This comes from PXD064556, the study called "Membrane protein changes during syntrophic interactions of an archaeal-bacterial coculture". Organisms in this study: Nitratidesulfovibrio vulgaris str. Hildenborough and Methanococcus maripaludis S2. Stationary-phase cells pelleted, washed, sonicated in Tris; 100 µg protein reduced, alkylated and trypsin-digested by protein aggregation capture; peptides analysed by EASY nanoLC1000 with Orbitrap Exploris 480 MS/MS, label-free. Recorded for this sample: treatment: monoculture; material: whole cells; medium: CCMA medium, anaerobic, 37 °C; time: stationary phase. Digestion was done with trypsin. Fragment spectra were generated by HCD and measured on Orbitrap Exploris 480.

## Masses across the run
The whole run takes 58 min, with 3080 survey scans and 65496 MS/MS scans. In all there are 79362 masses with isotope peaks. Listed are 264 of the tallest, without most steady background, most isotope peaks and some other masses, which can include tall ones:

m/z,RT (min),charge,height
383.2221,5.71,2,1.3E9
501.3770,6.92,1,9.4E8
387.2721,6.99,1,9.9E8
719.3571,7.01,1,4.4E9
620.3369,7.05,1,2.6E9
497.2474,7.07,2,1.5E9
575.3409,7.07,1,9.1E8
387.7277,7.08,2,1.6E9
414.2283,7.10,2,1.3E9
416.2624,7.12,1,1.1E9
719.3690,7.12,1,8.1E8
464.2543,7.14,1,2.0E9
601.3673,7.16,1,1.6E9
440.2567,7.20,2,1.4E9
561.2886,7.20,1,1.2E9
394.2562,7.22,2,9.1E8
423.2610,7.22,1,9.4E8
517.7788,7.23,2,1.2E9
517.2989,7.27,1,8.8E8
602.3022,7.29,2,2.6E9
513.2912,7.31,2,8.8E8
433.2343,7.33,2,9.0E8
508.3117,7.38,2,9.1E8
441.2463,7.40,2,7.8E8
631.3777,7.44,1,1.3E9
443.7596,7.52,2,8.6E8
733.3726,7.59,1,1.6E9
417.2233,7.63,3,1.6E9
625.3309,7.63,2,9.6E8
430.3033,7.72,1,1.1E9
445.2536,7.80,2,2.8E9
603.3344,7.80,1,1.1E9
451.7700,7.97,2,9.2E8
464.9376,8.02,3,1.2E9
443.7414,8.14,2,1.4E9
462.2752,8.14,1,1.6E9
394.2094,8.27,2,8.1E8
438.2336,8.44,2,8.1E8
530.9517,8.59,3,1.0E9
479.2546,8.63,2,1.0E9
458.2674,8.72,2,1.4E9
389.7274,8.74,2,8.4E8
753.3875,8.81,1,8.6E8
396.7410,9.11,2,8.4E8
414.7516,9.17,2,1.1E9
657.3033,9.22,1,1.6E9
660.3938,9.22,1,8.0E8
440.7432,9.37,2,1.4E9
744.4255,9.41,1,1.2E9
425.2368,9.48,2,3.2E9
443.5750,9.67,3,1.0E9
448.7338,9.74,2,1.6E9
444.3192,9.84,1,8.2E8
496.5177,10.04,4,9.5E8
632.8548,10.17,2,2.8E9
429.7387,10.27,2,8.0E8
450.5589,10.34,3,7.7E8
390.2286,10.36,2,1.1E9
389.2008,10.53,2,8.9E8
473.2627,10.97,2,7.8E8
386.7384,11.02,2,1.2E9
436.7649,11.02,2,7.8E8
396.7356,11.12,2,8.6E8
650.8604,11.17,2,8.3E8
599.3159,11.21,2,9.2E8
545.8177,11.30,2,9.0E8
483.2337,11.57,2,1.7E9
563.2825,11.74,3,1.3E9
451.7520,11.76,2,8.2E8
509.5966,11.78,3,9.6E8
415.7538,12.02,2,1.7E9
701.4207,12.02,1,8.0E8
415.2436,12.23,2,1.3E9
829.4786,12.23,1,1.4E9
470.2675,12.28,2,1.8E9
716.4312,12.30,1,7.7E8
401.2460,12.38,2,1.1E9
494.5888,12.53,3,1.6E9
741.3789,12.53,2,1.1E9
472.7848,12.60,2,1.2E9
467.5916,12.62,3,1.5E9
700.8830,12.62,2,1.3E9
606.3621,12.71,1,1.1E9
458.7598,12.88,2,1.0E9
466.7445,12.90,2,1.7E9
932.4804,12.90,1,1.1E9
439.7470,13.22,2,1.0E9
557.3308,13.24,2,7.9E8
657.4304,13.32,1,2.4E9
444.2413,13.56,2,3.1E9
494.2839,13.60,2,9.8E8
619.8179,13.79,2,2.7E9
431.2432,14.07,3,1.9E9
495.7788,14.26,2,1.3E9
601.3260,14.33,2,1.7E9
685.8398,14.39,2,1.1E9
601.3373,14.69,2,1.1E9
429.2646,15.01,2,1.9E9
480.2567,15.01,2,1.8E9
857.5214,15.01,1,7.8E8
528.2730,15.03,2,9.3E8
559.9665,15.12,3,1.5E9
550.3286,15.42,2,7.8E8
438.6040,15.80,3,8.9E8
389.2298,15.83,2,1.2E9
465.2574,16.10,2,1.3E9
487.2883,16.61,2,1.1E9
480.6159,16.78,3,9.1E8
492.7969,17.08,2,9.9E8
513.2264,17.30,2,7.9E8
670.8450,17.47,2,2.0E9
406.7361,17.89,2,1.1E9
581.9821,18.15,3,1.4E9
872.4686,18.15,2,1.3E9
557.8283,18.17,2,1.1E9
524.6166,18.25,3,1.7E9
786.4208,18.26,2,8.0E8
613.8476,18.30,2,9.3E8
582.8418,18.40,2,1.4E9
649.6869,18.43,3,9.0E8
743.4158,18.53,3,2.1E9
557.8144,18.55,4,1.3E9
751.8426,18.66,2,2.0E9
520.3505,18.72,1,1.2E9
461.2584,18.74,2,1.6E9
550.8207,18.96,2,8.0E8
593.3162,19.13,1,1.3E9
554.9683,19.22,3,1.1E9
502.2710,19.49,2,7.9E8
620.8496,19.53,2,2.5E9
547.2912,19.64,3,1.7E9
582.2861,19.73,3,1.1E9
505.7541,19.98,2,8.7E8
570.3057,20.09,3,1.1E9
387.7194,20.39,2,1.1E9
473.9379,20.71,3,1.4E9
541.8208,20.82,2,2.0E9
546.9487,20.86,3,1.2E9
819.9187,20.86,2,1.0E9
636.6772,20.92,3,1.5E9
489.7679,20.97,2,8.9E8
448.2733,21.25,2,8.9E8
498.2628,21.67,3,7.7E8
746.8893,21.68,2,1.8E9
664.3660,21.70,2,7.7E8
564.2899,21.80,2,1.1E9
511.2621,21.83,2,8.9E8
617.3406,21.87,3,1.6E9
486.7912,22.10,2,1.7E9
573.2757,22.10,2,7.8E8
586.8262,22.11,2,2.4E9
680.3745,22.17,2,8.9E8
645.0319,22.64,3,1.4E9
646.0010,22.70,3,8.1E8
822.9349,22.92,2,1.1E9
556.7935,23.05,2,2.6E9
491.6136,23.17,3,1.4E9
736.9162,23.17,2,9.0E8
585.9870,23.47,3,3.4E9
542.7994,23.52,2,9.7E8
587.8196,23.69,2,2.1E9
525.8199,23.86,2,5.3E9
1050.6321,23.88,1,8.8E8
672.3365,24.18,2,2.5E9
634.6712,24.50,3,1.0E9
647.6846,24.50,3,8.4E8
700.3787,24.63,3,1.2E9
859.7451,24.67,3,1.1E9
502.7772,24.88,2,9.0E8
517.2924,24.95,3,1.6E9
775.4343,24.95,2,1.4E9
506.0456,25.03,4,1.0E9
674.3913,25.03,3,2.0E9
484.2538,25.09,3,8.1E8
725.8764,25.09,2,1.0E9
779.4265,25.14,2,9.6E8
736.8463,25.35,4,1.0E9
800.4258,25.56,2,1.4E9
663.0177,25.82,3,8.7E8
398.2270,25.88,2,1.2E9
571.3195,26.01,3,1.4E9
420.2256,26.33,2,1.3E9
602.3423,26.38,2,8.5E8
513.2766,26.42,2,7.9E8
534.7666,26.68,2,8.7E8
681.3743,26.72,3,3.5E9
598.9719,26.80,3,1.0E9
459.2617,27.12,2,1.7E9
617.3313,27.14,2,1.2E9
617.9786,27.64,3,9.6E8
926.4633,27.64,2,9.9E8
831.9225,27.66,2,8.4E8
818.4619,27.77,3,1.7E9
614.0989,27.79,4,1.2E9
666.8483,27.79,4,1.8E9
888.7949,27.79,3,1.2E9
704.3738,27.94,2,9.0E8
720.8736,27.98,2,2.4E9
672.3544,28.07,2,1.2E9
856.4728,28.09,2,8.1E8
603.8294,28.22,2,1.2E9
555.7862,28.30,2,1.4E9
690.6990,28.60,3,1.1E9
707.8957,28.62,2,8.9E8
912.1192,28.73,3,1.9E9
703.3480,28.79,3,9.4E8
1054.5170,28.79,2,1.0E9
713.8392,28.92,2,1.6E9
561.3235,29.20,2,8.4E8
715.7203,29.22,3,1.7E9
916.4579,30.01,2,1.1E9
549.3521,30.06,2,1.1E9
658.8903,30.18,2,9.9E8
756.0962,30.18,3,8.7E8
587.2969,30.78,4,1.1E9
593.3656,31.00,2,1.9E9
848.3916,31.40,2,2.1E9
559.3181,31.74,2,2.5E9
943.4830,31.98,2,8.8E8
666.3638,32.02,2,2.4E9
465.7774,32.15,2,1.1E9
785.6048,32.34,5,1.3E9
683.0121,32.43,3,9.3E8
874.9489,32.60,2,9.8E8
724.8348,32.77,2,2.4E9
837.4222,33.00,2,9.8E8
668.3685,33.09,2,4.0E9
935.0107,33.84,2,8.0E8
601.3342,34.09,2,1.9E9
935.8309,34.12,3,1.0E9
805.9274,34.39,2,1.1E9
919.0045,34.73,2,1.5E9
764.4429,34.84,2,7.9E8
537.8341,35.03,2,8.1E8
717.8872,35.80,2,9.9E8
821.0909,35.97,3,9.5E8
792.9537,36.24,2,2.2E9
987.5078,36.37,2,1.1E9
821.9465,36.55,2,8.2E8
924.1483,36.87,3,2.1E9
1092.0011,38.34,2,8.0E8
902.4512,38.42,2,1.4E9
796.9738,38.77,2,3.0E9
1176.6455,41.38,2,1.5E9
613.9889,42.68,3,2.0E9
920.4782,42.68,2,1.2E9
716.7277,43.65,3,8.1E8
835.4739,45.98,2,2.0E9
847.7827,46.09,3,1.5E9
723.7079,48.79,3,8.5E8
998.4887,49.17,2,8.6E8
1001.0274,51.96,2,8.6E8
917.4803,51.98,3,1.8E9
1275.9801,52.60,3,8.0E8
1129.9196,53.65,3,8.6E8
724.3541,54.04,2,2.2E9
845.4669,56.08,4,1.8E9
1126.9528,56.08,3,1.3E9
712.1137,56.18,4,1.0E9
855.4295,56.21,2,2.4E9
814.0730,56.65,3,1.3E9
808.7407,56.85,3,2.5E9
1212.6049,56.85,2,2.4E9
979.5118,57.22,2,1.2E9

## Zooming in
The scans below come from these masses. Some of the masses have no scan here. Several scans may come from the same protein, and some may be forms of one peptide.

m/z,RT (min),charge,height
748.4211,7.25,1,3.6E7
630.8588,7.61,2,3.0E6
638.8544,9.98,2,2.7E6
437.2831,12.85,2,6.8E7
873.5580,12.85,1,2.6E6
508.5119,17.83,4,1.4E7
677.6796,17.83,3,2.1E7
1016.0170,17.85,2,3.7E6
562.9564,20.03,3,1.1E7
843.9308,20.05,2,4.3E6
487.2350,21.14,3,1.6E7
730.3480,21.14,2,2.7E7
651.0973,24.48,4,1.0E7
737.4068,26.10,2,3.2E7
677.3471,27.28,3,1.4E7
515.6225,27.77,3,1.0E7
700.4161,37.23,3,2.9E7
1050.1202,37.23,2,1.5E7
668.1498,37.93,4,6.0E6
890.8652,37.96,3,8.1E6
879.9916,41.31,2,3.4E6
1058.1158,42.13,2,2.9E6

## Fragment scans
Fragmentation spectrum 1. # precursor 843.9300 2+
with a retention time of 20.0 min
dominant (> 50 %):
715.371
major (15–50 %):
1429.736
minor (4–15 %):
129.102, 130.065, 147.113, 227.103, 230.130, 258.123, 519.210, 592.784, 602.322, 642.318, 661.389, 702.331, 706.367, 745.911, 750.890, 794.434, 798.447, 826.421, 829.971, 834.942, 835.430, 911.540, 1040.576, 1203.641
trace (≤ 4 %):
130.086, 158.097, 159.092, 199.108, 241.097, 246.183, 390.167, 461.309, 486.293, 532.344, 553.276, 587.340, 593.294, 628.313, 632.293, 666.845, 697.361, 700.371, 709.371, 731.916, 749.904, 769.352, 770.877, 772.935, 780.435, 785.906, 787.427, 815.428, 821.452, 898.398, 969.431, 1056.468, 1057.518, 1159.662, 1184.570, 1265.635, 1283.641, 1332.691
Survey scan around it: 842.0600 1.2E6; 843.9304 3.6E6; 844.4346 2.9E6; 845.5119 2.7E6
Matched peaks: 147.11 y1 +K | 246.18 y2 +V | 461.31 y4 +SK | 532.34 y5 +A | 661.39 y6 +E | 798.45 y7 +H | 911.54 y8 +I | 1040.58 y9 +E | 1203.64 y10 +Y | 602.32 y10^2+ | 1332.69 y11 +E | 666.85 y11^2+ | 1429.74 y12 +P | 715.37 y12^2+ | 750.89 y13^2+ +A | 258.12 b2 +WA | 770.88 b13^2+ | 129.10 y1-H2O | 130.09 y1-NH3 | 780.44 y7-H2O | 706.37 y12-H2O^2+ | 230.13 a2 | 199.11 int PE-CO | 227.10 int PE | 390.17 int PEY | 519.21 int PEYE | 632.29 int PEYEI | 769.35 int PEYEIH | 159.09 immonium W
Possible identities:
1) WAPEYEIHEASKVK, very high
Source protein: Formate-dependent phosphoribosylglycinamide formyltransferase (purT, Q6M0Z5)

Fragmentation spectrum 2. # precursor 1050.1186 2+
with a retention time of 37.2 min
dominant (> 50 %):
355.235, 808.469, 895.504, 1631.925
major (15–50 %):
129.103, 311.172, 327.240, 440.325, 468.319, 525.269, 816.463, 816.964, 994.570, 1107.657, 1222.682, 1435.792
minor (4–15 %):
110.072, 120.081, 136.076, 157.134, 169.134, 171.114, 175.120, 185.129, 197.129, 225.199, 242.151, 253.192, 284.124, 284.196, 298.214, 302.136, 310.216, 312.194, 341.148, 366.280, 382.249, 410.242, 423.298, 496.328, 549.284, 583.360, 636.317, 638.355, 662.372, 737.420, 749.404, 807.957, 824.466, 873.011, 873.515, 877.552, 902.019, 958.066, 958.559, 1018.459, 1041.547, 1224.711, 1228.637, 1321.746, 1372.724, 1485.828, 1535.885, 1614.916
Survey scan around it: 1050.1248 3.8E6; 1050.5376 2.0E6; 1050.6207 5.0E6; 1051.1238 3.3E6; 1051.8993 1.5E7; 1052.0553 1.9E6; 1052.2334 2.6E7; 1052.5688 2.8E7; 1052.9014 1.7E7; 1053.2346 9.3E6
Matched peaks: 496.33 y4 | 583.36 y5 +S | 808.47 y8 +PGA | 895.50 y9 +S | 994.57 y10 +V | 1107.66 y11 +I | 1222.68 y12 +D | 1321.75 y13 +V | 1435.79 y14 +N | 1631.93 y16 +PV | 816.46 y16^2+ | 873.01 y17^2+ +L | 958.07 y19^2+ +LG | 185.13 b2 +AI | 298.21 b3 +L | 355.24 b4 +G | 468.32 b5 +L | 877.55 b9 | 129.10 y1-H2O | 807.96 y16-NH3^2+ | 157.13 a2 | 327.24 a4 | 440.33 a5 | 169.13 int PV-CO | 171.11 int LG | 197.13 int PV | 284.20 int ILG | 310.22 int LPV | 311.17 int PVN | 410.24 int PVNV | 525.27 int PVNVD | 549.28 int PGASHV | 638.36 int PVNVDI | 110.07 immonium H | 816.96 y16^2+ isotope | 873.52 y17^2+ isotope | 958.56 y19^2+ isotope
Possible identities:
1) AILGLPVNVDIVSPGASHVIK, very high
Source protein: Formate-dependent phosphoribosylglycinamide formyltransferase (purT, Q6M0Z5)

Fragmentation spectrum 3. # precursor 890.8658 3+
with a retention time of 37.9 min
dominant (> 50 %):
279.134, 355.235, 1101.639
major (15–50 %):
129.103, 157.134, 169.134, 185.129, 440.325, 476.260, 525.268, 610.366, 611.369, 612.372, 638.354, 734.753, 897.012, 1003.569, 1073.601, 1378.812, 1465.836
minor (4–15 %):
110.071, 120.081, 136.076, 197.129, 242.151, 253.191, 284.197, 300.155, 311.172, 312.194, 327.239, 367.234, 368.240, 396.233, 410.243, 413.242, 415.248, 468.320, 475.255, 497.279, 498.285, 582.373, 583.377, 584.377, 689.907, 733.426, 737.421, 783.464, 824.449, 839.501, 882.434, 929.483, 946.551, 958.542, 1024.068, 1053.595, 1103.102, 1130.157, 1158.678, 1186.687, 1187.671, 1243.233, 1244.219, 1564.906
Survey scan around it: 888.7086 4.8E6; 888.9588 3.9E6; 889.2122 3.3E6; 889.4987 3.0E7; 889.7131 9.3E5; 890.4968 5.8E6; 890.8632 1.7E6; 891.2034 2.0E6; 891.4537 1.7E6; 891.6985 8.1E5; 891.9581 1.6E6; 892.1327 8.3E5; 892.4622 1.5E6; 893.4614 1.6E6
Matched peaks: 1378.81 y13 | 689.91 y13^2+ | 1465.84 y14 +S | 733.43 y14^2+ | 1564.91 y15 +V | 839.50 y16^2+ +I | 897.01 y17^2+ +D | 946.55 y18^2+ +V | 1003.57 y19^2+ +N | 1101.64 y21^2+ +PV | 1186.69 y23^2+ +GL | 1243.23 y24^2+ +L | 185.13 b2 +AI | 355.24 b4 +LG | 468.32 b5 +L | 129.10 y1-H2O | 157.13 a2 | 327.24 a4 | 440.33 a5 | 284.20 int ILG | 311.17 int PVN | 367.23 int GLPV | 410.24 int PVNV | 525.27 int PVNVD | 638.35 int PVNVDI | 110.07 immonium H
Possible identities:
1) AILGLPVNVDIVSPGASHVIKSEILK selected as M+1, high
Source protein: Formate-dependent phosphoribosylglycinamide formyltransferase (purT, Q6M0Z5)

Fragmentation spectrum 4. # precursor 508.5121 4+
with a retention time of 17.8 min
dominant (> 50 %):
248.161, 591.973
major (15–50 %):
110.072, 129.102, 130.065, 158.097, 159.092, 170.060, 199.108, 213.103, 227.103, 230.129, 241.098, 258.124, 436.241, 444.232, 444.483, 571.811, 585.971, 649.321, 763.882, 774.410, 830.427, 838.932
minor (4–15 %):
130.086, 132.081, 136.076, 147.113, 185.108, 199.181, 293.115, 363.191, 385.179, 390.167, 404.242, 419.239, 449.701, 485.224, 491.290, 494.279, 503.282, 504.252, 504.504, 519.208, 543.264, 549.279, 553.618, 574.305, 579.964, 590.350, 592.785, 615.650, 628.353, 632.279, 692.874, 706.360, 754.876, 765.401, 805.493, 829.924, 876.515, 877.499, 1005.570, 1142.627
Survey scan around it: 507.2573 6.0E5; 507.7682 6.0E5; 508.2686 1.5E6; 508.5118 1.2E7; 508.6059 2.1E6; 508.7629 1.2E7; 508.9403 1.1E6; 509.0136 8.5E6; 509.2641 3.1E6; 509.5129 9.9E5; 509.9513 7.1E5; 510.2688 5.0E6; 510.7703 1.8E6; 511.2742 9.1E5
Compared with scan 1, the neutral mass is about 344.17 Da heavier. Recurring here: that scan's b2 and y1. Moved by the same mass: that scan's y2 to 590.35 (y5 here), y4 to 805.49 (y7 here), y5 to 876.52 (y8 here), y6 to 1005.57 (y9 here), y7 to 1142.63 (y10 here).
Matched peaks: 147.11 y1 +K | 248.16 y2 +T | 363.19 y3 +D | 491.29 y4 +K | 590.35 y5 +V | 805.49 y7 +SK | 876.52 y8 +A | 1005.57 y9 +E | 503.28 y9^2+ | 1142.63 y10 +H | 571.81 y10^2+ | 628.35 y11^2+ +I | 419.24 y11^3+ | 692.87 y12^2+ +E | 774.41 y13^2+ +Y | 838.93 y14^2+ +E | 591.97 y15^3+ +P | 444.23 y15^4+ | 615.65 y16^3+ +A | 258.12 b2 +WA | 129.10 y1-H2O | 130.09 y1-NH3 | 494.28 y9-H2O^2+ | 765.40 y13-H2O^2+ | 829.92 y14-H2O^2+ | 830.43 y14-NH3^2+ | 230.13 a2 | 504.25 precursor-NH3^4+ | 199.11 int PE-CO | 227.10 int PE | 293.12 int EY | 390.17 int PEY | 519.21 int PEYE | 110.07 immonium H | 136.08 immonium Y | 159.09 immonium W | 444.48 y15^4+ isotope | 504.50 precursor-NH3^4+ isotope
Possible identities:
1) WAPEYEIHEASKVKDTK, very high
Source protein: Formate-dependent phosphoribosylglycinamide formyltransferase (purT, Q6M0Z5)

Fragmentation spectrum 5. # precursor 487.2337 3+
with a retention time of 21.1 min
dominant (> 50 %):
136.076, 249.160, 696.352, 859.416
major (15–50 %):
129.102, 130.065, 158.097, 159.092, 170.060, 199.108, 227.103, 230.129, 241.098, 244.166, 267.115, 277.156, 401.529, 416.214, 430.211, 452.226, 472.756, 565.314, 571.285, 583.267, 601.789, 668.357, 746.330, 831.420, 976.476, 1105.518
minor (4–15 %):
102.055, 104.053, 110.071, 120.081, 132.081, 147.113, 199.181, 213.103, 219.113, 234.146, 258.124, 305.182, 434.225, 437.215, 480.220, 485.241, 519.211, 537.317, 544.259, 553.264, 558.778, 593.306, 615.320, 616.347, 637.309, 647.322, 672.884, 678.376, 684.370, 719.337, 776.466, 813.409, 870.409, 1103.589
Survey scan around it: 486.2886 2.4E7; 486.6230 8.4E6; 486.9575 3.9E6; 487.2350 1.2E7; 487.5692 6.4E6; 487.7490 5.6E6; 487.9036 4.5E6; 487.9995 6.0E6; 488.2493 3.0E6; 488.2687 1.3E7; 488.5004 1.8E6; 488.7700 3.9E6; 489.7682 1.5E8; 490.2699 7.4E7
Relative to scan 1, the neutral mass is about 227.17 Da lighter. The peaks in common include scan 1's b2 and y1. Moved by the same mass: scan 1's y4 to 234.15 (y2 here), y5 to 305.18 (y3 here), y6 to 434.23 (y4 here), y7 to 571.29 (y5 here), y8 to 684.37 (y6 here).
Matched peaks: 147.11 y1 +K | 234.15 y2 +S | 305.18 y3 +A | 434.23 y4 +E | 571.29 y5 +H | 684.37 y6 +I | 813.41 y7 +E | 976.48 y8 +Y | 1105.52 y9 +E | 553.26 y9^2+ | 601.79 y10^2+ +P | 401.53 y10^3+ | 637.31 y11^2+ +A | 258.12 b2 +WA | 129.10 y1-H2O | 416.21 y4-H2O | 544.26 y9-H2O^2+ | 230.13 a2 | 519.21 int PEYE | 102.06 immonium E | 110.07 immonium H | 136.08 immonium Y | 159.09 immonium W
Possible identities:
1) WAPEYEIHEASK, very high
Source protein: Formate-dependent phosphoribosylglycinamide formyltransferase (purT, Q6M0Z5)

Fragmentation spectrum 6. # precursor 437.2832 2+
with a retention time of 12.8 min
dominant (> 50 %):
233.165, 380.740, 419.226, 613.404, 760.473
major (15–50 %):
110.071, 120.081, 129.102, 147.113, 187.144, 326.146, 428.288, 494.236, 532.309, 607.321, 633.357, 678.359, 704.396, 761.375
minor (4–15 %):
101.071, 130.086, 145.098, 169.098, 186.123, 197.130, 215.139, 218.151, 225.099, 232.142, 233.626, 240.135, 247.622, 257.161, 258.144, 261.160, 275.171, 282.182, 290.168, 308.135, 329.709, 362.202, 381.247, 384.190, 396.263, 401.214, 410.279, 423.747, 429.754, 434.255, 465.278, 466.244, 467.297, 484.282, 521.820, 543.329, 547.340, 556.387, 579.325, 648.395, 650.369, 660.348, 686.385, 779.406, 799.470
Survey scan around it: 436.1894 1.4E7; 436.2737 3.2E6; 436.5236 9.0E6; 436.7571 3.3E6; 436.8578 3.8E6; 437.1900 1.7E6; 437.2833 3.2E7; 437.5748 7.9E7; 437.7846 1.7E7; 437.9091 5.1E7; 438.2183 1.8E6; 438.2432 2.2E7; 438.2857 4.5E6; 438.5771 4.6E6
Matched peaks: 147.11 y1 +K | 218.15 y2 +A | 428.29 y4 +PI | 556.39 y5 +K | 613.40 y6 +G | 760.47 y7 +F | 380.74 y7^2+ | 261.16 b2 +LF | 543.33 b5 +GKP | 129.10 y1-H2O | 130.09 y1-NH3 | 410.28 y4-H2O | 233.17 a2 | 282.18 int PIA | 396.26 int GKPI | 120.08 immonium F
Possible identities:
1) LFGKPIAK, very high
Source protein: Formate-dependent phosphoribosylglycinamide formyltransferase (purT, Q6M0Z5)
Further peaks fit a co-eluting peptide: TSHPAIATLGSQK, charge 3, m/z 437.58; its peaks: 275.17 y2 | 326.15 b3 | 362.20 y3 | 419.23 y4 | 494.24 b5 | 532.31 y5 | 607.32 b6 | 633.36 y6 | 678.36 b7 | 704.40 y7 | 779.41 b8

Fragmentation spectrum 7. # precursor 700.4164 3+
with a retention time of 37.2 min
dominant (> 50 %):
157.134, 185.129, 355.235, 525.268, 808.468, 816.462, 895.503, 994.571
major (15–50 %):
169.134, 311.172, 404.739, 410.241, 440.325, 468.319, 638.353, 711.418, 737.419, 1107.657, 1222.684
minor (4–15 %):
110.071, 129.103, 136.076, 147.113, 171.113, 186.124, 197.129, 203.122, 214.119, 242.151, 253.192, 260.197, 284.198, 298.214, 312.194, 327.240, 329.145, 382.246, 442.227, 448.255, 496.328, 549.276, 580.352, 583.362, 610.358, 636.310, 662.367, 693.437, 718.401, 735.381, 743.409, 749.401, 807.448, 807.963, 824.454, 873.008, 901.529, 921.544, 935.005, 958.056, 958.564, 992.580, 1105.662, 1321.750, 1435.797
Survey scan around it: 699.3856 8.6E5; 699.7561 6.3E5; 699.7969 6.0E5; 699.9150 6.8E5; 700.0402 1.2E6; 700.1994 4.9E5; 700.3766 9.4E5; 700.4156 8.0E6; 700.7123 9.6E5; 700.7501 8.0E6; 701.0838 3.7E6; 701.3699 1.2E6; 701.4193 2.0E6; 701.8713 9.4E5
The same neutral mass as scan 2, in a different charge state and at about the same time. The peaks in common include that scan's y10, y11, y12, y13, y14, y16^2+, y17^2+ and y19^2+.
Matched peaks: 147.11 y1 +K | 260.20 y2 +I | 496.33 y4 +HV | 583.36 y5 +S | 711.42 y7 +GA | 808.47 y8 +P | 404.74 y8^2+ | 895.50 y9 +S | 448.26 y9^2+ | 994.57 y10 +V | 1107.66 y11 +I | 1222.68 y12 +D | 1321.75 y13 +V | 1435.80 y14 +N | 718.40 y14^2+ | 816.46 y16^2+ +PV | 873.01 y17^2+ +L | 958.06 y19^2+ +LG | 185.13 b2 +AI | 298.21 b3 +L | 355.24 b4 +G | 468.32 b5 +L | 992.58 b10 | 1105.66 b11 +I | 129.10 y1-H2O | 157.13 a2 | 327.24 a4 | 440.33 a5 | 169.13 int PV-CO | 171.11 int LG | 186.12 int VN-CO | 197.13 int PV | 214.12 int VN | 284.20 int ILG | 311.17 int PVN | 329.15 int NVD | 410.24 int PVNV | 525.27 int PVNVD | 549.28 int PGASHV | 638.35 int PVNVDI | 110.07 immonium H | 958.56 y19^2+ isotope
Possible identities:
1) AILGLPVNVDIVSPGASHVIK, very high
Source protein: Formate-dependent phosphoribosylglycinamide formyltransferase (purT, Q6M0Z5)

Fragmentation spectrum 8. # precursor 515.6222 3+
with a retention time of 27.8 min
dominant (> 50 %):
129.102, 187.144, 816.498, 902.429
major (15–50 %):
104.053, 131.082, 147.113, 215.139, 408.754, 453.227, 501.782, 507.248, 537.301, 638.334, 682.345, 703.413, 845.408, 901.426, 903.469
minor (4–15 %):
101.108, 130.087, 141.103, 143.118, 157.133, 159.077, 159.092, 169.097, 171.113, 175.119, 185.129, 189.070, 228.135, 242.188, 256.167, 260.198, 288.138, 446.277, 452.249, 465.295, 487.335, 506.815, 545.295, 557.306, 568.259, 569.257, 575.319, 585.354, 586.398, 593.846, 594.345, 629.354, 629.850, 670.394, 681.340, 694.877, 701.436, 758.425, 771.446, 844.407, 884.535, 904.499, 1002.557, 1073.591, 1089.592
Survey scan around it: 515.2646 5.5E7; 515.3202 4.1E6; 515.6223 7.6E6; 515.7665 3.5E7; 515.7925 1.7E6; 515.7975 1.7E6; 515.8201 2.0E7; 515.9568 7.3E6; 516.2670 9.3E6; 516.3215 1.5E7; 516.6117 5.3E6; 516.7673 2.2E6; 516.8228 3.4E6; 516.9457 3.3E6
Matched peaks: 175.12 y1 +R | 487.34 y4 +IKA | 586.40 y5 +V | 701.44 y6 +D | 452.25 y8^2+ +SD | 1002.56 y9 +V | 501.78 y9^2+ | 1073.59 y10 +A | 537.30 y10^2+ | 593.85 y11^2+ +L | 629.35 y12^2+ +A | 189.07 b2 +MG | 288.14 b3 +V | 101.11 immonium K | 104.05 immonium M | 594.35 y11^2+ isotope | 629.85 y12^2+ isotope
Possible identities:
1) MGVALAVSDDVIKAR, very high
Source protein: Formate-dependent phosphoribosylglycinamide formyltransferase (purT, Q6M0Z5)

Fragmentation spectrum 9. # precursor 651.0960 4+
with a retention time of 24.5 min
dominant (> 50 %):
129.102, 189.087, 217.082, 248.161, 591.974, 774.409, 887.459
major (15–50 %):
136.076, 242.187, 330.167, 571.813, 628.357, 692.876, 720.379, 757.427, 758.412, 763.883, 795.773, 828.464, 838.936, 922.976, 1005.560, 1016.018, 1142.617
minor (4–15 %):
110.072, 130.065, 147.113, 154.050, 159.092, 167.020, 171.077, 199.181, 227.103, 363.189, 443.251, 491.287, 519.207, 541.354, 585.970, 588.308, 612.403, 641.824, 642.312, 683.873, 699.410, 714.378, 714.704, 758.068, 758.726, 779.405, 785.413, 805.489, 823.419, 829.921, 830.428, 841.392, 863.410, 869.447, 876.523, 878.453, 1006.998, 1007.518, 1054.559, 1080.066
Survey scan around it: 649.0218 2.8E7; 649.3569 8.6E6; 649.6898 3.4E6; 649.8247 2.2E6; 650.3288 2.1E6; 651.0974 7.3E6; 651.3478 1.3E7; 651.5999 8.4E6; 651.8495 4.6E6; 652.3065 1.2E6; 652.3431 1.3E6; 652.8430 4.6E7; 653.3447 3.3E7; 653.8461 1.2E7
Against scan 4, the neutral mass is about 570.34 Da heavier. Recurring here: that scan's y9, y10, y10^2+, y11^2+, y12^2+, y13^2+, y14^2+ and y15^3+. Shifted by that mass: that scan's b2 to 828.46 (b7 here).
Matched peaks: 147.11 y1 +K | 248.16 y2 +T | 363.19 y3 +D | 491.29 y4 +K | 805.49 y7 +SKV | 876.52 y8 +A | 1005.56 y9 +E | 1142.62 y10 +H | 571.81 y10^2+ | 628.36 y11^2+ +I | 692.88 y12^2+ +E | 774.41 y13^2+ +Y | 838.94 y14^2+ +E | 887.46 y15^2+ +P | 591.97 y15^3+ | 922.98 y16^2+ +A | 1016.02 y17^2+ +W | 1080.07 y18^2+ +K | 720.38 y18^3+ | 758.07 y19^3+ +L | 795.77 y20^3+ +I | 217.08 b2 +SE | 330.17 b3 +I | 443.25 b4 +L | 757.43 b6 +KW | 828.46 b7 +A | 1054.56 b9 +PE | 785.41 b20^3+ | 129.10 y1-H2O | 683.87 y12-H2O^2+ | 829.92 y14-H2O^2+ | 878.45 y15-H2O^2+ | 189.09 a2 | 227.10 int PE | 242.19 int LK | 519.21 int PEYE | 541.35 int ILKW | 110.07 immonium H | 136.08 immonium Y | 159.09 immonium W | 830.43 y14-H2O^2+ isotope
Possible identities:
1) SEILKWAPEYEIHEASKVKDTK, very high
Source protein: Formate-dependent phosphoribosylglycinamide formyltransferase (purT, Q6M0Z5)

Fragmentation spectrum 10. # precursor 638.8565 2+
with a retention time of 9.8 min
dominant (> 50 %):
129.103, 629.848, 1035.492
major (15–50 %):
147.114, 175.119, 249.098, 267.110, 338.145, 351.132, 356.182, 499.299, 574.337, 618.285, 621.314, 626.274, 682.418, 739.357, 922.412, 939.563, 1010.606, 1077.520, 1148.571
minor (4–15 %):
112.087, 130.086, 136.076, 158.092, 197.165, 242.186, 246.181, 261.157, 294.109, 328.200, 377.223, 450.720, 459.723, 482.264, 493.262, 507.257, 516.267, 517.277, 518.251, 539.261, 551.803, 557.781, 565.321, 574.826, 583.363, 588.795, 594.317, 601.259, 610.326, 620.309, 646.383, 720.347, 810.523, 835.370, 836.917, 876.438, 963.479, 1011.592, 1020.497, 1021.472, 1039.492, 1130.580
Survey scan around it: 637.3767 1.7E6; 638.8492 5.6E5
Matched peaks: 147.11 y1 +K | 246.18 y2 +V | 583.36 y5 +AH[Oxidation]L | 682.42 y6 +V | 810.52 y7 +K | 939.56 y8 +E | 1010.61 y9 +A | 574.34 y10^2+ +H | 267.11 b2 +EH | 338.15 b3 +A | 459.72 b8^2+ | 516.27 b9^2+ +L | 1130.58 b10 +V | 129.10 y1-H2O | 130.09 y1-NH3 | 565.32 y10-H2O^2+ | 249.10 b2-H2O | 450.72 b8-H2O^2+ | 507.26 b9-H2O^2+ | 629.85 precursor-H2O^2+
Possible identities:
1) EHAEKVAH[Oxidation]LVK, moderate
Source protein: Formate-dependent phosphoribosylglycinamide formyltransferase (purT, Q6M0Z5), if the peptide is right

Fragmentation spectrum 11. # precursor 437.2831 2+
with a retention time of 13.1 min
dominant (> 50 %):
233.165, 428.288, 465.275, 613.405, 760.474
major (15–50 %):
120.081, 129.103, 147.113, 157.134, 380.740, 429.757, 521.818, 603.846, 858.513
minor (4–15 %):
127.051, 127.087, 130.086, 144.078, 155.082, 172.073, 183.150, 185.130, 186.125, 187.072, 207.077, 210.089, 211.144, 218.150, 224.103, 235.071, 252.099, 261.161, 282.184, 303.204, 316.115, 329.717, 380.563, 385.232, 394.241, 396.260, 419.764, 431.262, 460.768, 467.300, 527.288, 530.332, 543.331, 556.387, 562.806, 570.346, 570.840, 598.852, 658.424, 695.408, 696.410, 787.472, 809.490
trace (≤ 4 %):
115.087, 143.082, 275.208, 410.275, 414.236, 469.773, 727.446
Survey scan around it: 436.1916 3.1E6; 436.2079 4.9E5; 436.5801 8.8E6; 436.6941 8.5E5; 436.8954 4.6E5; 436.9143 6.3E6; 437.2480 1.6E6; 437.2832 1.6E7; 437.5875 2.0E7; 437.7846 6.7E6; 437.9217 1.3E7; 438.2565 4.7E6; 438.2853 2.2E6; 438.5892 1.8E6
Same precursor as scan 6 and at about the same time. Shared peaks include scan 6's b5, y1, y2, y4, y5, y6, y7 and y7^2+.
Matched peaks: 147.11 y1 +K | 218.15 y2 +A | 428.29 y4 +PI | 556.39 y5 +K | 613.41 y6 +G | 760.47 y7 +F | 380.74 y7^2+ | 261.16 b2 +LF | 543.33 b5 +GKP | 727.45 b7 +IA | 129.10 y1-H2O | 130.09 y1-NH3 | 410.28 y4-H2O | 233.17 a2 | 157.13 int IA-CO | 183.15 int PI-CO | 185.13 int IA | 186.13 int GK | 211.14 int PI | 282.18 int PIA | 396.26 int GKPI | 120.08 immonium F
Possible identities:
1) LFGKPIAK, very high
Source protein: Formate-dependent phosphoribosylglycinamide formyltransferase (purT, Q6M0Z5)
Further peaks fit a co-eluting peptide: NGPLAAEKVQGVK, charge 3, m/z 437.59; its peaks: 172.07 b2 | 303.20 y3 | 431.26 y4 | 530.33 y5 | 658.42 y6 | 787.47 y7 | 858.51 y8

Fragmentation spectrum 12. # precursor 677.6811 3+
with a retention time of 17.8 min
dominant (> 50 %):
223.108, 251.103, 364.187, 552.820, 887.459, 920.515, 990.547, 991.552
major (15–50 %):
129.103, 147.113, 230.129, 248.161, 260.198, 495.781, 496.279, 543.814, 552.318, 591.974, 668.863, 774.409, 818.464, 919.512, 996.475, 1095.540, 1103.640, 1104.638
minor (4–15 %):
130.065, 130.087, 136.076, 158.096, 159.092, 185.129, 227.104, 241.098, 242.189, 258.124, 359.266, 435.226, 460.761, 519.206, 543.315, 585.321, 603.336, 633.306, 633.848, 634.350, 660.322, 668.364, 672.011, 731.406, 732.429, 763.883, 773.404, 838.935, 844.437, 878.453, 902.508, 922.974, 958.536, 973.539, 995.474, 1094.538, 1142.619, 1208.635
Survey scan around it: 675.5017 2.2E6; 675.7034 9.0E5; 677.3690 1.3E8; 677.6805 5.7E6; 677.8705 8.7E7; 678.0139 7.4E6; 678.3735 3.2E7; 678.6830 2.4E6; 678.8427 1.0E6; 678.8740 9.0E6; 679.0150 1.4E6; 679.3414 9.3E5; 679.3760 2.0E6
Same neutral mass as scan 4, at another charge and at about the same time. The peaks in common include scan 4's b2, y1, y2, y10, y13^2+, y14^2+ and y15^3+.
Matched peaks: 147.11 y1 +K | 248.16 y2 +T | 1142.62 y10 | 774.41 y13^2+ +YEI | 838.94 y14^2+ +E | 887.46 y15^2+ +P | 591.97 y15^3+ | 922.97 y16^2+ +A | 258.12 b2 +WA | 129.10 y1-H2O | 130.09 y1-NH3 | 878.45 y15-H2O^2+ | 230.13 a2 | 136.08 immonium Y | 159.09 immonium W
Possible identities:
1) WAPEYEIHEASKVKDTK, high
Source protein: Formate-dependent phosphoribosylglycinamide formyltransferase (purT, Q6M0Z5)
Further peaks fit a co-eluting peptide: SYLATSKEDVLK, charge 2, m/z 677.37; its peaks: 251.10 b2 | 260.20 y2 | 359.27 y3 | 364.19 b3 | 435.23 b4 | 603.34 y5 | 818.46 y7 | 919.51 y8 | 990.55 y9 | 995.47 b9 | 1094.54 b10 | 1103.64 y10

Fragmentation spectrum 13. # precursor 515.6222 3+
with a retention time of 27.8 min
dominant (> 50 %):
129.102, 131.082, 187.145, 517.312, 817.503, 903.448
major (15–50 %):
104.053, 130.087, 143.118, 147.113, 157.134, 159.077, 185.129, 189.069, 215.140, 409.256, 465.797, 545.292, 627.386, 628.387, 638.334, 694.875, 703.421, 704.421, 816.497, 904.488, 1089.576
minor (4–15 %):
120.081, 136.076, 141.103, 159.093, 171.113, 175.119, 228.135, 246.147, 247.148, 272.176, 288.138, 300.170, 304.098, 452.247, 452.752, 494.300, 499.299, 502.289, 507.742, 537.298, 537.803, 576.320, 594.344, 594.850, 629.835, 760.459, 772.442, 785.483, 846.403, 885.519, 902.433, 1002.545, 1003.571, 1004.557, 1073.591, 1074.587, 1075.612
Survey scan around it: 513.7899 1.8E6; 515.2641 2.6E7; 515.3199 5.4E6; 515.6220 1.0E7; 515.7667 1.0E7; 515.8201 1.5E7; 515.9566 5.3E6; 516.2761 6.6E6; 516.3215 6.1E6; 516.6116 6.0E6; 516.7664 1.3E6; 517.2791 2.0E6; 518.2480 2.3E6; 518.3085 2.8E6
The same precursor as scan 8 and at about the same time. Recurring here: that scan's b2, b3, y1, y8^2+, y9, y10 and y10^2+.
Matched peaks: 175.12 y1 +R | 452.25 y8^2+ | 1002.55 y9 +V | 1073.59 y10 +A | 537.30 y10^2+ | 189.07 b2 +MG | 288.14 b3 +V | 104.05 immonium M | 452.75 y8^2+ isotope
Possible identities:
1) MGVALAVSDDVIKAR, high
Source protein: Formate-dependent phosphoribosylglycinamide formyltransferase (purT, Q6M0Z5)

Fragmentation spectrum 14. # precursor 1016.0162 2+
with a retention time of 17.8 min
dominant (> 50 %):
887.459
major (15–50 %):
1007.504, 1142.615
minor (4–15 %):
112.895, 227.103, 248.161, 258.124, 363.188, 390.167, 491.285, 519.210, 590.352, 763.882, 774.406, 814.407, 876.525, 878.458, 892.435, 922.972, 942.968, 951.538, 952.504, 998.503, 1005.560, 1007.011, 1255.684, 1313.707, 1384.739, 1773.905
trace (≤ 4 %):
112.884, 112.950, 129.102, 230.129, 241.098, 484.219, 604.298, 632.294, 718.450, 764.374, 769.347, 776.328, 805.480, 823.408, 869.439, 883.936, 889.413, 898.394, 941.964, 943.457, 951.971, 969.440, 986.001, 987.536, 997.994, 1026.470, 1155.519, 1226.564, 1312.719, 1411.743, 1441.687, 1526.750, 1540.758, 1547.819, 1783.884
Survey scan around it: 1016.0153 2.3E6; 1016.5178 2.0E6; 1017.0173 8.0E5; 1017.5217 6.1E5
The same neutral mass as scan 4, in a different charge state and at about the same time. Shared peaks include that scan's y3, y4, y5, y7, y8, y9, y10 and y13^2+.
Matched peaks: 248.16 y2 +TK | 363.19 y3 +D | 491.29 y4 +K | 590.35 y5 +V | 718.45 y6 +K | 805.48 y7 +S | 876.53 y8 +A | 1005.56 y9 +E | 1142.62 y10 +H | 1255.68 y11 +I | 1384.74 y12 +E | 1547.82 y13 +Y | 774.41 y13^2+ | 1773.91 y15 +PE | 887.46 y15^2+ | 922.97 y16^2+ +A | 258.12 b2 +WA | 484.22 b4 +PE | 776.33 b6 +YE | 889.41 b7 +I | 1026.47 b8 +H | 1155.52 b9 +E | 1226.56 b10 +A | 1441.69 b12 +SK | 1540.76 b13 +V | 1783.88 b15 +KD | 892.44 b15^2+ | 942.97 b16^2+ +T | 129.10 y1-H2O | 987.54 y9-H2O | 878.46 y15-H2O^2+ | 883.94 b15-NH3^2+ | 230.13 a2 | 1007.01 precursor-H2O^2+ | 1007.50 precursor-NH3^2+ | 227.10 int PE | 390.17 int PEY | 519.21 int PEYE | 632.29 int PEYEI
Possible identities:
1) WAPEYEIHEASKVKDTK, very high
Source protein: Formate-dependent phosphoribosylglycinamide formyltransferase (purT, Q6M0Z5)

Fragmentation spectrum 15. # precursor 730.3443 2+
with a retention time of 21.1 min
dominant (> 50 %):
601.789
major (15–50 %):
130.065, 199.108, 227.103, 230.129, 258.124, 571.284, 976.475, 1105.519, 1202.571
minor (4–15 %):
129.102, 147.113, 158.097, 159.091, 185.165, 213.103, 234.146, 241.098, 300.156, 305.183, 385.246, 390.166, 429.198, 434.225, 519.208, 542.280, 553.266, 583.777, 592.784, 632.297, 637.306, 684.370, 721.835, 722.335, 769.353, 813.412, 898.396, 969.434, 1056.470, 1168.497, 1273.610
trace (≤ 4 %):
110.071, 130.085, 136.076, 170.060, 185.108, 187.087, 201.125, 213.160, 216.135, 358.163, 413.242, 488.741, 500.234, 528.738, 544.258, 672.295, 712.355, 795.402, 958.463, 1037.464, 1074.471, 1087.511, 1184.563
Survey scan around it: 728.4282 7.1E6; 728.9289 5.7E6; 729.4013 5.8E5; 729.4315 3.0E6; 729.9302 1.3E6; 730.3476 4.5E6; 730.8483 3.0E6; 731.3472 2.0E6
Same neutral mass as scan 5, at another charge and at about the same time. Recurring here: scan 5's y5, y6, y7, y8, y9, y9^2+, y10^2+ and y11^2+.
Matched peaks: 147.11 y1 +K | 234.15 y2 +S | 305.18 y3 +A | 434.23 y4 +E | 571.28 y5 +H | 684.37 y6 +I | 813.41 y7 +E | 976.48 y8 +Y | 488.74 y8^2+ | 1105.52 y9 +E | 553.27 y9^2+ | 1202.57 y10 +P | 601.79 y10^2+ | 1273.61 y11 +A | 637.31 y11^2+ | 258.12 b2 +WA | 129.10 y1-H2O | 130.09 y1-NH3 | 216.14 y2-H2O | 795.40 y7-H2O | 958.46 y8-H2O | 1087.51 y9-H2O | 544.26 y9-H2O^2+ | 1184.56 y10-H2O | 592.78 y10-H2O^2+ | 230.13 a2 | 721.84 precursor-NH3^2+ | 199.11 int PE-CO | 227.10 int PE | 390.17 int PEY | 519.21 int PEYE | 632.30 int PEYEI | 769.35 int PEYEIH | 110.07 immonium H | 136.08 immonium Y | 159.09 immonium W | 722.34 precursor-NH3^2+ isotope
Possible identities:
1) WAPEYEIHEASK, high
Source protein: Formate-dependent phosphoribosylglycinamide formyltransferase (purT, Q6M0Z5)

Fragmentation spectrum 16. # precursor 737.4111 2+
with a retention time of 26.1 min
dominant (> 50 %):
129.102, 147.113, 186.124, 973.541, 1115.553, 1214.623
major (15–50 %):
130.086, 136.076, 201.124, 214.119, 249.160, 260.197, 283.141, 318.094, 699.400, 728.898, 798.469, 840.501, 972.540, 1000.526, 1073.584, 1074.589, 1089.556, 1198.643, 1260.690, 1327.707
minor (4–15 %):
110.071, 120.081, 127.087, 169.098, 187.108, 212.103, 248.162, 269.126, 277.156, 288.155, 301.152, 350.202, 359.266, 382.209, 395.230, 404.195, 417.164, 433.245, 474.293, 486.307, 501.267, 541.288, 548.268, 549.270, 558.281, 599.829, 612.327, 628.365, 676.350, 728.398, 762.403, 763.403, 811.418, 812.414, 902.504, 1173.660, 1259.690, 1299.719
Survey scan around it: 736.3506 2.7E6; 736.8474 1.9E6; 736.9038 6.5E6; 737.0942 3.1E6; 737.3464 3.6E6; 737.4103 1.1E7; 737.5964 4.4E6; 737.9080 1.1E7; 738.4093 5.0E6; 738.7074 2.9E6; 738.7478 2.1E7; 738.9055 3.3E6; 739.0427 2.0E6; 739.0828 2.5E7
Matched peaks: 147.11 y1 +K | 260.20 y2 +I | 359.27 y3 +V | 474.29 y4 +D | 676.35 y6 +SD | 628.37 b6 | 699.40 b7 +A | 350.20 b7^2+ | 798.47 b8 +V | 1000.53 b10 +SD | 1115.55 b11 +D | 558.28 b11^2+ | 1214.62 b12 +V | 1327.71 b13 +I | 129.10 y1-H2O | 130.09 y1-NH3 | 549.27 b11-H2O^2+ | 1299.72 a13 | 728.40 precursor-H2O^2+ | 728.90 precursor-NH3^2+ | 318.09 int SDD | 417.16 int VSDD
Possible identities:
1) RMGVALAVSDDVIK, very high
Source protein: Formate-dependent phosphoribosylglycinamide formyltransferase (purT, Q6M0Z5)

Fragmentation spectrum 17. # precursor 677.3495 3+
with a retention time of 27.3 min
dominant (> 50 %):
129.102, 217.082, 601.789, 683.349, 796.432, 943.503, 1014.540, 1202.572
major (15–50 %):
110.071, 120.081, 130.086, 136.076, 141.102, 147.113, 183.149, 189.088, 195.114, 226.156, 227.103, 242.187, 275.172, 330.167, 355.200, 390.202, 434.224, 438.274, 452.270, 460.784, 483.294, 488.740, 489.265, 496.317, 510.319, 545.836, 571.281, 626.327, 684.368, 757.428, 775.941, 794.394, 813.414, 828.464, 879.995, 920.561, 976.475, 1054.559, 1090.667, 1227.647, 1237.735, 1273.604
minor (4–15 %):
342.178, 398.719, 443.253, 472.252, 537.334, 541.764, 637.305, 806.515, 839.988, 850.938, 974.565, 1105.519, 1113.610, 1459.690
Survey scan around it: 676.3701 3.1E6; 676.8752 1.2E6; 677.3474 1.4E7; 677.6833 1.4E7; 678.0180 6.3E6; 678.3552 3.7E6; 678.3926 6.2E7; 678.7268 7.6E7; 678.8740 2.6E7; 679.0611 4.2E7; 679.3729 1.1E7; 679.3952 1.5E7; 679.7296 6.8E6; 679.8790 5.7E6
Compared with scan 5, this peptide measures about 570.35 Da heavier. Shared peaks include scan 5's y4, y5, y6, y7, y8, y9, y10^2+ and y11^2+. Shifted by that mass: scan 5's b2 to 828.46 (b7 here).
Matched peaks: 147.11 y1 +K | 434.22 y4 +EAS | 571.28 y5 +H | 684.37 y6 +I | 813.41 y7 +E | 976.48 y8 +Y | 488.74 y8^2+ | 1105.52 y9 +E | 1202.57 y10 +P | 601.79 y10^2+ | 1273.60 y11 +A | 637.31 y11^2+ | 1459.69 y12 +W | 794.39 y13^2+ +K | 850.94 y14^2+ +L | 217.08 b2 +SE | 330.17 b3 +I | 443.25 b4 +L | 757.43 b6 +KW | 828.46 b7 +A | 1054.56 b9 +PE | 129.10 y1-H2O | 130.09 y1-NH3 | 189.09 a2 | 227.10 int PE | 242.19 int LK | 110.07 immonium H | 136.08 immonium Y
Possible identities:
1) SEILKWAPEYEIHEASK, very high
Source protein: Formate-dependent phosphoribosylglycinamide formyltransferase (purT, Q6M0Z5)

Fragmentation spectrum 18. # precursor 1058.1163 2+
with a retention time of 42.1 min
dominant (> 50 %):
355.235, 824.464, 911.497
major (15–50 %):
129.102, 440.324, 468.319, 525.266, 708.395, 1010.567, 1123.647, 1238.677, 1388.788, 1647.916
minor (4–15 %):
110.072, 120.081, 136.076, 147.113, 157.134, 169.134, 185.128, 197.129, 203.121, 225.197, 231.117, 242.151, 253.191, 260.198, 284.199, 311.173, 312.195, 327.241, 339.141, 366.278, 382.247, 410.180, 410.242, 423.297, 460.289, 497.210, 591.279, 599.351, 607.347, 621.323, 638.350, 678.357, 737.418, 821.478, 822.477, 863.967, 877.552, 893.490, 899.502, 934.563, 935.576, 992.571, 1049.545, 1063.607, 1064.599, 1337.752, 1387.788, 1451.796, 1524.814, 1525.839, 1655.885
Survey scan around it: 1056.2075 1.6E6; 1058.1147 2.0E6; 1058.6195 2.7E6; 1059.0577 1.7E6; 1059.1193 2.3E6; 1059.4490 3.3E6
Compared with scan 7, the neutral mass is about 15.99 Da heavier. Recurring here: scan 7's b2, b4, b5, b10, y1 and y2. Moved by the same mass: that scan's y5 to 599.35, y8 to 824.46, y9 to 911.50, y10 to 1010.57, y11 to 1123.65.
Matched peaks: 147.11 y1 +K | 260.20 y2 +I | 599.35 y5 +SH[Oxidation]V | 824.46 y8 +PGA | 911.50 y9 +S | 1010.57 y10 +V | 1123.65 y11 +I | 1238.68 y12 +D | 1337.75 y13 +V | 1451.80 y14 +N | 1647.92 y16 +PV | 185.13 b2 +AI | 355.24 b4 +LG | 468.32 b5 +L | 877.55 b9 | 992.57 b10 +D | 129.10 y1-H2O | 893.49 y9-H2O | 157.13 a2 | 327.24 a4 | 440.32 a5 | 169.13 int PV-CO | 197.13 int PV | 284.20 int ILG | 311.17 int PVN | 410.24 int PVNV | 525.27 int PVNVD | 638.35 int PVNVDI | 110.07 immonium H
Possible identities:
1) AILGLPVNVDIVSPGASH[Oxidation]VIK, low
2) AILGLPVNVDIVSP[Oxidation]GASHVIK, very low
Same sequence; the site is what is uncertain.
Source protein: Formate-dependent phosphoribosylglycinamide formyltransferase (purT, Q6M0Z5), if the peptide is right

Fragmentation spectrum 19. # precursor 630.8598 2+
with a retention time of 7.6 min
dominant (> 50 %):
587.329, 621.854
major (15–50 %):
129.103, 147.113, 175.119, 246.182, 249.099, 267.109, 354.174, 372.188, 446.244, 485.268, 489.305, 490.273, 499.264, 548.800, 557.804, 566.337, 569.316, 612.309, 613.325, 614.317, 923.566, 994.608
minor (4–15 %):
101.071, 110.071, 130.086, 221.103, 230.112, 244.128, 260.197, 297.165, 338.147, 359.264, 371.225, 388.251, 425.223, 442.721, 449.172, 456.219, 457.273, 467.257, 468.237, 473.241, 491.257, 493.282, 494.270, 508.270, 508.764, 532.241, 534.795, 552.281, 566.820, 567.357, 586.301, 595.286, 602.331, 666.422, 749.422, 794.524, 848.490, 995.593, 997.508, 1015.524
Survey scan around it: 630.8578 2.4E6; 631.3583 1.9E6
Matched peaks: 147.11 y1 +K | 246.18 y2 +V | 359.26 y3 +L | 567.36 y5 +AH | 666.42 y6 +V | 794.52 y7 +K | 923.57 y8 +E | 994.61 y9 +A | 566.34 y10^2+ +H | 267.11 b2 +EH | 338.15 b3 +A | 595.29 b5 +EK | 1015.52 b9 | 508.27 b9^2+ | 557.80 b10^2+ +V | 129.10 y1-H2O | 130.09 y1-NH3 | 249.10 b2-H2O | 449.17 b4-H2O | 442.72 b8-H2O^2+ | 997.51 b9-H2O | 499.26 b9-H2O^2+ | 548.80 b10-H2O^2+ | 621.85 precursor-H2O^2+ | 110.07 immonium H
Possible identities:
1) EHAEKVAHLVK, very high
Source protein: Formate-dependent phosphoribosylglycinamide formyltransferase (purT, Q6M0Z5)

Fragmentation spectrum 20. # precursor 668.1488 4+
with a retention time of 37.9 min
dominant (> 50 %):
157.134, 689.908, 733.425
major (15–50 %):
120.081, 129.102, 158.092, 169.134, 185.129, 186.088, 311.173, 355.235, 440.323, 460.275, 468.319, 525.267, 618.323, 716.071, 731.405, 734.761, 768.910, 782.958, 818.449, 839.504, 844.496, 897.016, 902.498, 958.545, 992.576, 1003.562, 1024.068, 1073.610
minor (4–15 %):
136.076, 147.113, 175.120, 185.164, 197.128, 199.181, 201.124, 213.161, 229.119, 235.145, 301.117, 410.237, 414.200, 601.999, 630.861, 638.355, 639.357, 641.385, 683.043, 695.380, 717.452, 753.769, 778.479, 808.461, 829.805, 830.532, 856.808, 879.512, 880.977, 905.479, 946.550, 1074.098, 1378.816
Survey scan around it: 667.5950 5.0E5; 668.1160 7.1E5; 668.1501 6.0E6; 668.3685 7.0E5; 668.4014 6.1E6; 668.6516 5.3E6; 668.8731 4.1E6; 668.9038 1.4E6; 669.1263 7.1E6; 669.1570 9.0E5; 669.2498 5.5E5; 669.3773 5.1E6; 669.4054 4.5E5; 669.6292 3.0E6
Compared with scan 7, the neutral mass is about 570.34 Da heavier. Shared peaks include that scan's b2, b4, b5, b10 and y1. Shifted by that mass, divided by the ion's charge: scan 7's y2 to 830.53 (y7 here), y8 to 1378.82 (y13 here), y8^2+ to 689.91 (y13^2+ here), y9^2+ to 733.43 (y14^2+ here), y14^2+ to 1003.56 (y19^2+ here).
Matched peaks: 147.11 y1 +K | 717.45 y6 | 830.53 y7 +I | 641.39 y12^2+ | 1378.82 y13 +P | 689.91 y13^2+ | 460.28 y13^3+ | 733.43 y14^2+ +S | 782.96 y15^2+ +V | 839.50 y16^2+ +I | 897.02 y17^2+ +D | 946.55 y18^2+ +V | 1003.56 y19^2+ +N | 734.76 y21^3+ +PV | 185.13 b2 +AI | 355.24 b4 +LG | 468.32 b5 +L | 778.48 b8 +PVN | 992.58 b10 +VD | 129.10 y1-H2O | 157.13 a2 | 440.32 a5 | 169.13 int PV-CO | 185.16 int IV-CO | 197.13 int PV | 201.12 int DI-CO | 213.16 int IV | 229.12 int DI | 311.17 int PVN | 525.27 int PVNVD | 638.36 int PVNVDI
Possible identities:
1) AILGLPVNVDIVSPGASHVIKSEILK, very high
Source protein: Formate-dependent phosphoribosylglycinamide formyltransferase (purT, Q6M0Z5)
Further peaks fit a co-eluting peptide: NADLIVMGTTGKTGLDKLLLGSVAER, charge 4, m/z 668.88; its peaks: 175.12 y1 | 186.09 b2 | 301.12 b3 | 414.20 b4 | 618.32 y6 | 731.41 y7 | 844.50 y8

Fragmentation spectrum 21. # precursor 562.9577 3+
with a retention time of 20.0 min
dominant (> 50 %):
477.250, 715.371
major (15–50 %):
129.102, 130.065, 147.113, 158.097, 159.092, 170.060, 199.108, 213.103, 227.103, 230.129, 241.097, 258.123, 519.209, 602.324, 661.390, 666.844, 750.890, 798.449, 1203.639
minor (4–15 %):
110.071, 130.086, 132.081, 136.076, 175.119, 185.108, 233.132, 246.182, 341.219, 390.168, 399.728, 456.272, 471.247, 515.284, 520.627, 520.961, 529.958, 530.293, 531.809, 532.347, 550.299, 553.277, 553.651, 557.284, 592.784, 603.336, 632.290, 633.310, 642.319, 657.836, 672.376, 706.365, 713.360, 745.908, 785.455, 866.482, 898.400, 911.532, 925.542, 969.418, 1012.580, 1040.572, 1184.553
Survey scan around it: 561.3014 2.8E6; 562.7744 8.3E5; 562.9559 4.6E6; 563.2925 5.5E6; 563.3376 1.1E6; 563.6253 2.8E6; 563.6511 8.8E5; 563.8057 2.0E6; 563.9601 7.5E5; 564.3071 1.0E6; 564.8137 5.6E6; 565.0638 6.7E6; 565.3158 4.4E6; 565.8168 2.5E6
The same neutral mass as scan 1, at another charge and at about the same time. Recurring here: scan 1's y7, y8, y9, y10, y10^2+, y11^2+, y12^2+ and y13^2+.
Matched peaks: 147.11 y1 +K | 246.18 y2 +V | 532.35 y5 +ASK | 661.39 y6 +E | 798.45 y7 +H | 399.73 y7^2+ | 911.53 y8 +I | 456.27 y8^2+ | 1040.57 y9 +E | 1203.64 y10 +Y | 602.32 y10^2+ | 666.84 y11^2+ +E | 715.37 y12^2+ +P | 477.25 y12^3+ | 750.89 y13^2+ +A | 258.12 b2 +WA | 129.10 y1-H2O | 130.09 y1-NH3 | 657.84 y11-H2O^2+ | 706.37 y12-H2O^2+ | 230.13 a2 | 557.28 precursor-NH3^3+ | 199.11 int PE-CO | 227.10 int PE | 390.17 int PEY | 519.21 int PEYE | 632.29 int PEYEI | 110.07 immonium H | 136.08 immonium Y | 159.09 immonium W
Possible identities:
1) WAPEYEIHEASKVK, very high
Source protein: Formate-dependent phosphoribosylglycinamide formyltransferase (purT, Q6M0Z5)

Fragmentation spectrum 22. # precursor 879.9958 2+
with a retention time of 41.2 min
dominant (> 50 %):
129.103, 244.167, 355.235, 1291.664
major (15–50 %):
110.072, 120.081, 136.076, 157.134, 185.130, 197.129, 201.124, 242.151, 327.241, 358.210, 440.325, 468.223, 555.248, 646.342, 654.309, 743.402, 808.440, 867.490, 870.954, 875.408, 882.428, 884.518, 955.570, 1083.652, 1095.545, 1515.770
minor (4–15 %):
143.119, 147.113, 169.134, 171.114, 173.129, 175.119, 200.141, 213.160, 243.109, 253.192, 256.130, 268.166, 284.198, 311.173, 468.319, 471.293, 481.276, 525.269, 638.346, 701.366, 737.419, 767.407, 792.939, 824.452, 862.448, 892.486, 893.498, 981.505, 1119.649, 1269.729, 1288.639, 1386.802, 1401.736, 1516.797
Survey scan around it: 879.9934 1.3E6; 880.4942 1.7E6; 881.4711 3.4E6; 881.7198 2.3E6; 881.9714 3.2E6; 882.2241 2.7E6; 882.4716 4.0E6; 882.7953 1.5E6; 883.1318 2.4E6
Compared with scan 2, this peptide measures about 340.25 Da lighter. The peaks in common include that scan's b2, b4 and b5. Shifted by that mass: that scan's y5 to 243.11 (y2 here), y8 to 468.22 (y5 here), y9 to 555.25 (y6 here), y10 to 654.31 (y7 here), y11 to 767.41 (y8 here).
Matched peaks: 243.11 y2 +SH | 468.22 y5 +PGA | 555.25 y6 +S | 654.31 y7 +V | 767.41 y8 +I | 882.43 y9 +D | 981.51 y10 +V | 1095.55 y11 +N | 1291.66 y13 +PV | 646.34 y13^2+ | 185.13 b2 +AI | 355.24 b4 +LG | 468.32 b5 +L | 157.13 a2 | 327.24 a4 | 440.33 a5 | 268.17 int GLP | 284.20 int ILG | 311.17 int PVN | 525.27 int PVNVD | 110.07 immonium H
Possible identities:
1) AILGLPVNVDIVSPGASH, very high
Source protein: Formate-dependent phosphoribosylglycinamide formyltransferase (purT, Q6M0Z5)

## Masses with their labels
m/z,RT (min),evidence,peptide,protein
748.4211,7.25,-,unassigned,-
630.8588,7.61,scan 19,EHAEKVAHLVK,purT
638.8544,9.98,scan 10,EHAEKVAH[Oxidation]LVK (uncertain),"purT, if the peptide is right"
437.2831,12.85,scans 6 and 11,LFGKPIAK,purT
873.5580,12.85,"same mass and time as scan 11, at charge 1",LFGKPIAK,purT
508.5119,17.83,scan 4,WAPEYEIHEASKVKDTK,purT
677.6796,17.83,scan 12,WAPEYEIHEASKVKDTK,purT
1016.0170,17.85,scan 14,WAPEYEIHEASKVKDTK,purT
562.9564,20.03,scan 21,WAPEYEIHEASKVK,purT
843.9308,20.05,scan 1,WAPEYEIHEASKVK,purT
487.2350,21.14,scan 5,WAPEYEIHEASK,purT
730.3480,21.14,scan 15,WAPEYEIHEASK,purT
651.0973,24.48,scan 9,SEILKWAPEYEIHEASKVKDTK,purT
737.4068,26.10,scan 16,RMGVALAVSDDVIK,purT
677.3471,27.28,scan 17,SEILKWAPEYEIHEASK,purT
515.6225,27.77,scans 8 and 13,MGVALAVSDDVIKAR,purT
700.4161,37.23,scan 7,AILGLPVNVDIVSPGASHVIK,purT
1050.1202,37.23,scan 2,AILGLPVNVDIVSPGASHVIK,purT
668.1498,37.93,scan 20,AILGLPVNVDIVSPGASHVIKSEILK,purT
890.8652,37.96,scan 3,AILGLPVNVDIVSPGASHVIKSEILK selected as M+1,purT
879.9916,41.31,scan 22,AILGLPVNVDIVSPGASH,purT
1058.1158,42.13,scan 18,AILGLPVNVDIVSPGASH[Oxidation]VIK (uncertain),"purT, if the peptide is right"

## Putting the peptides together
- Scans 1, 2, 3, 4, 5, 6, 7, 8, 9, 11, 12, 13, 14, 15, 16, 17, 19, 20, 21 and 22: 12 peptides of Formate-dependent phosphoribosylglycinamide formyltransferase (purT, Q6M0Z5). These scans cover residues 304-346, 349-356 and 360-386 of its 388 residues. Scans 10 and 18 may belong here too.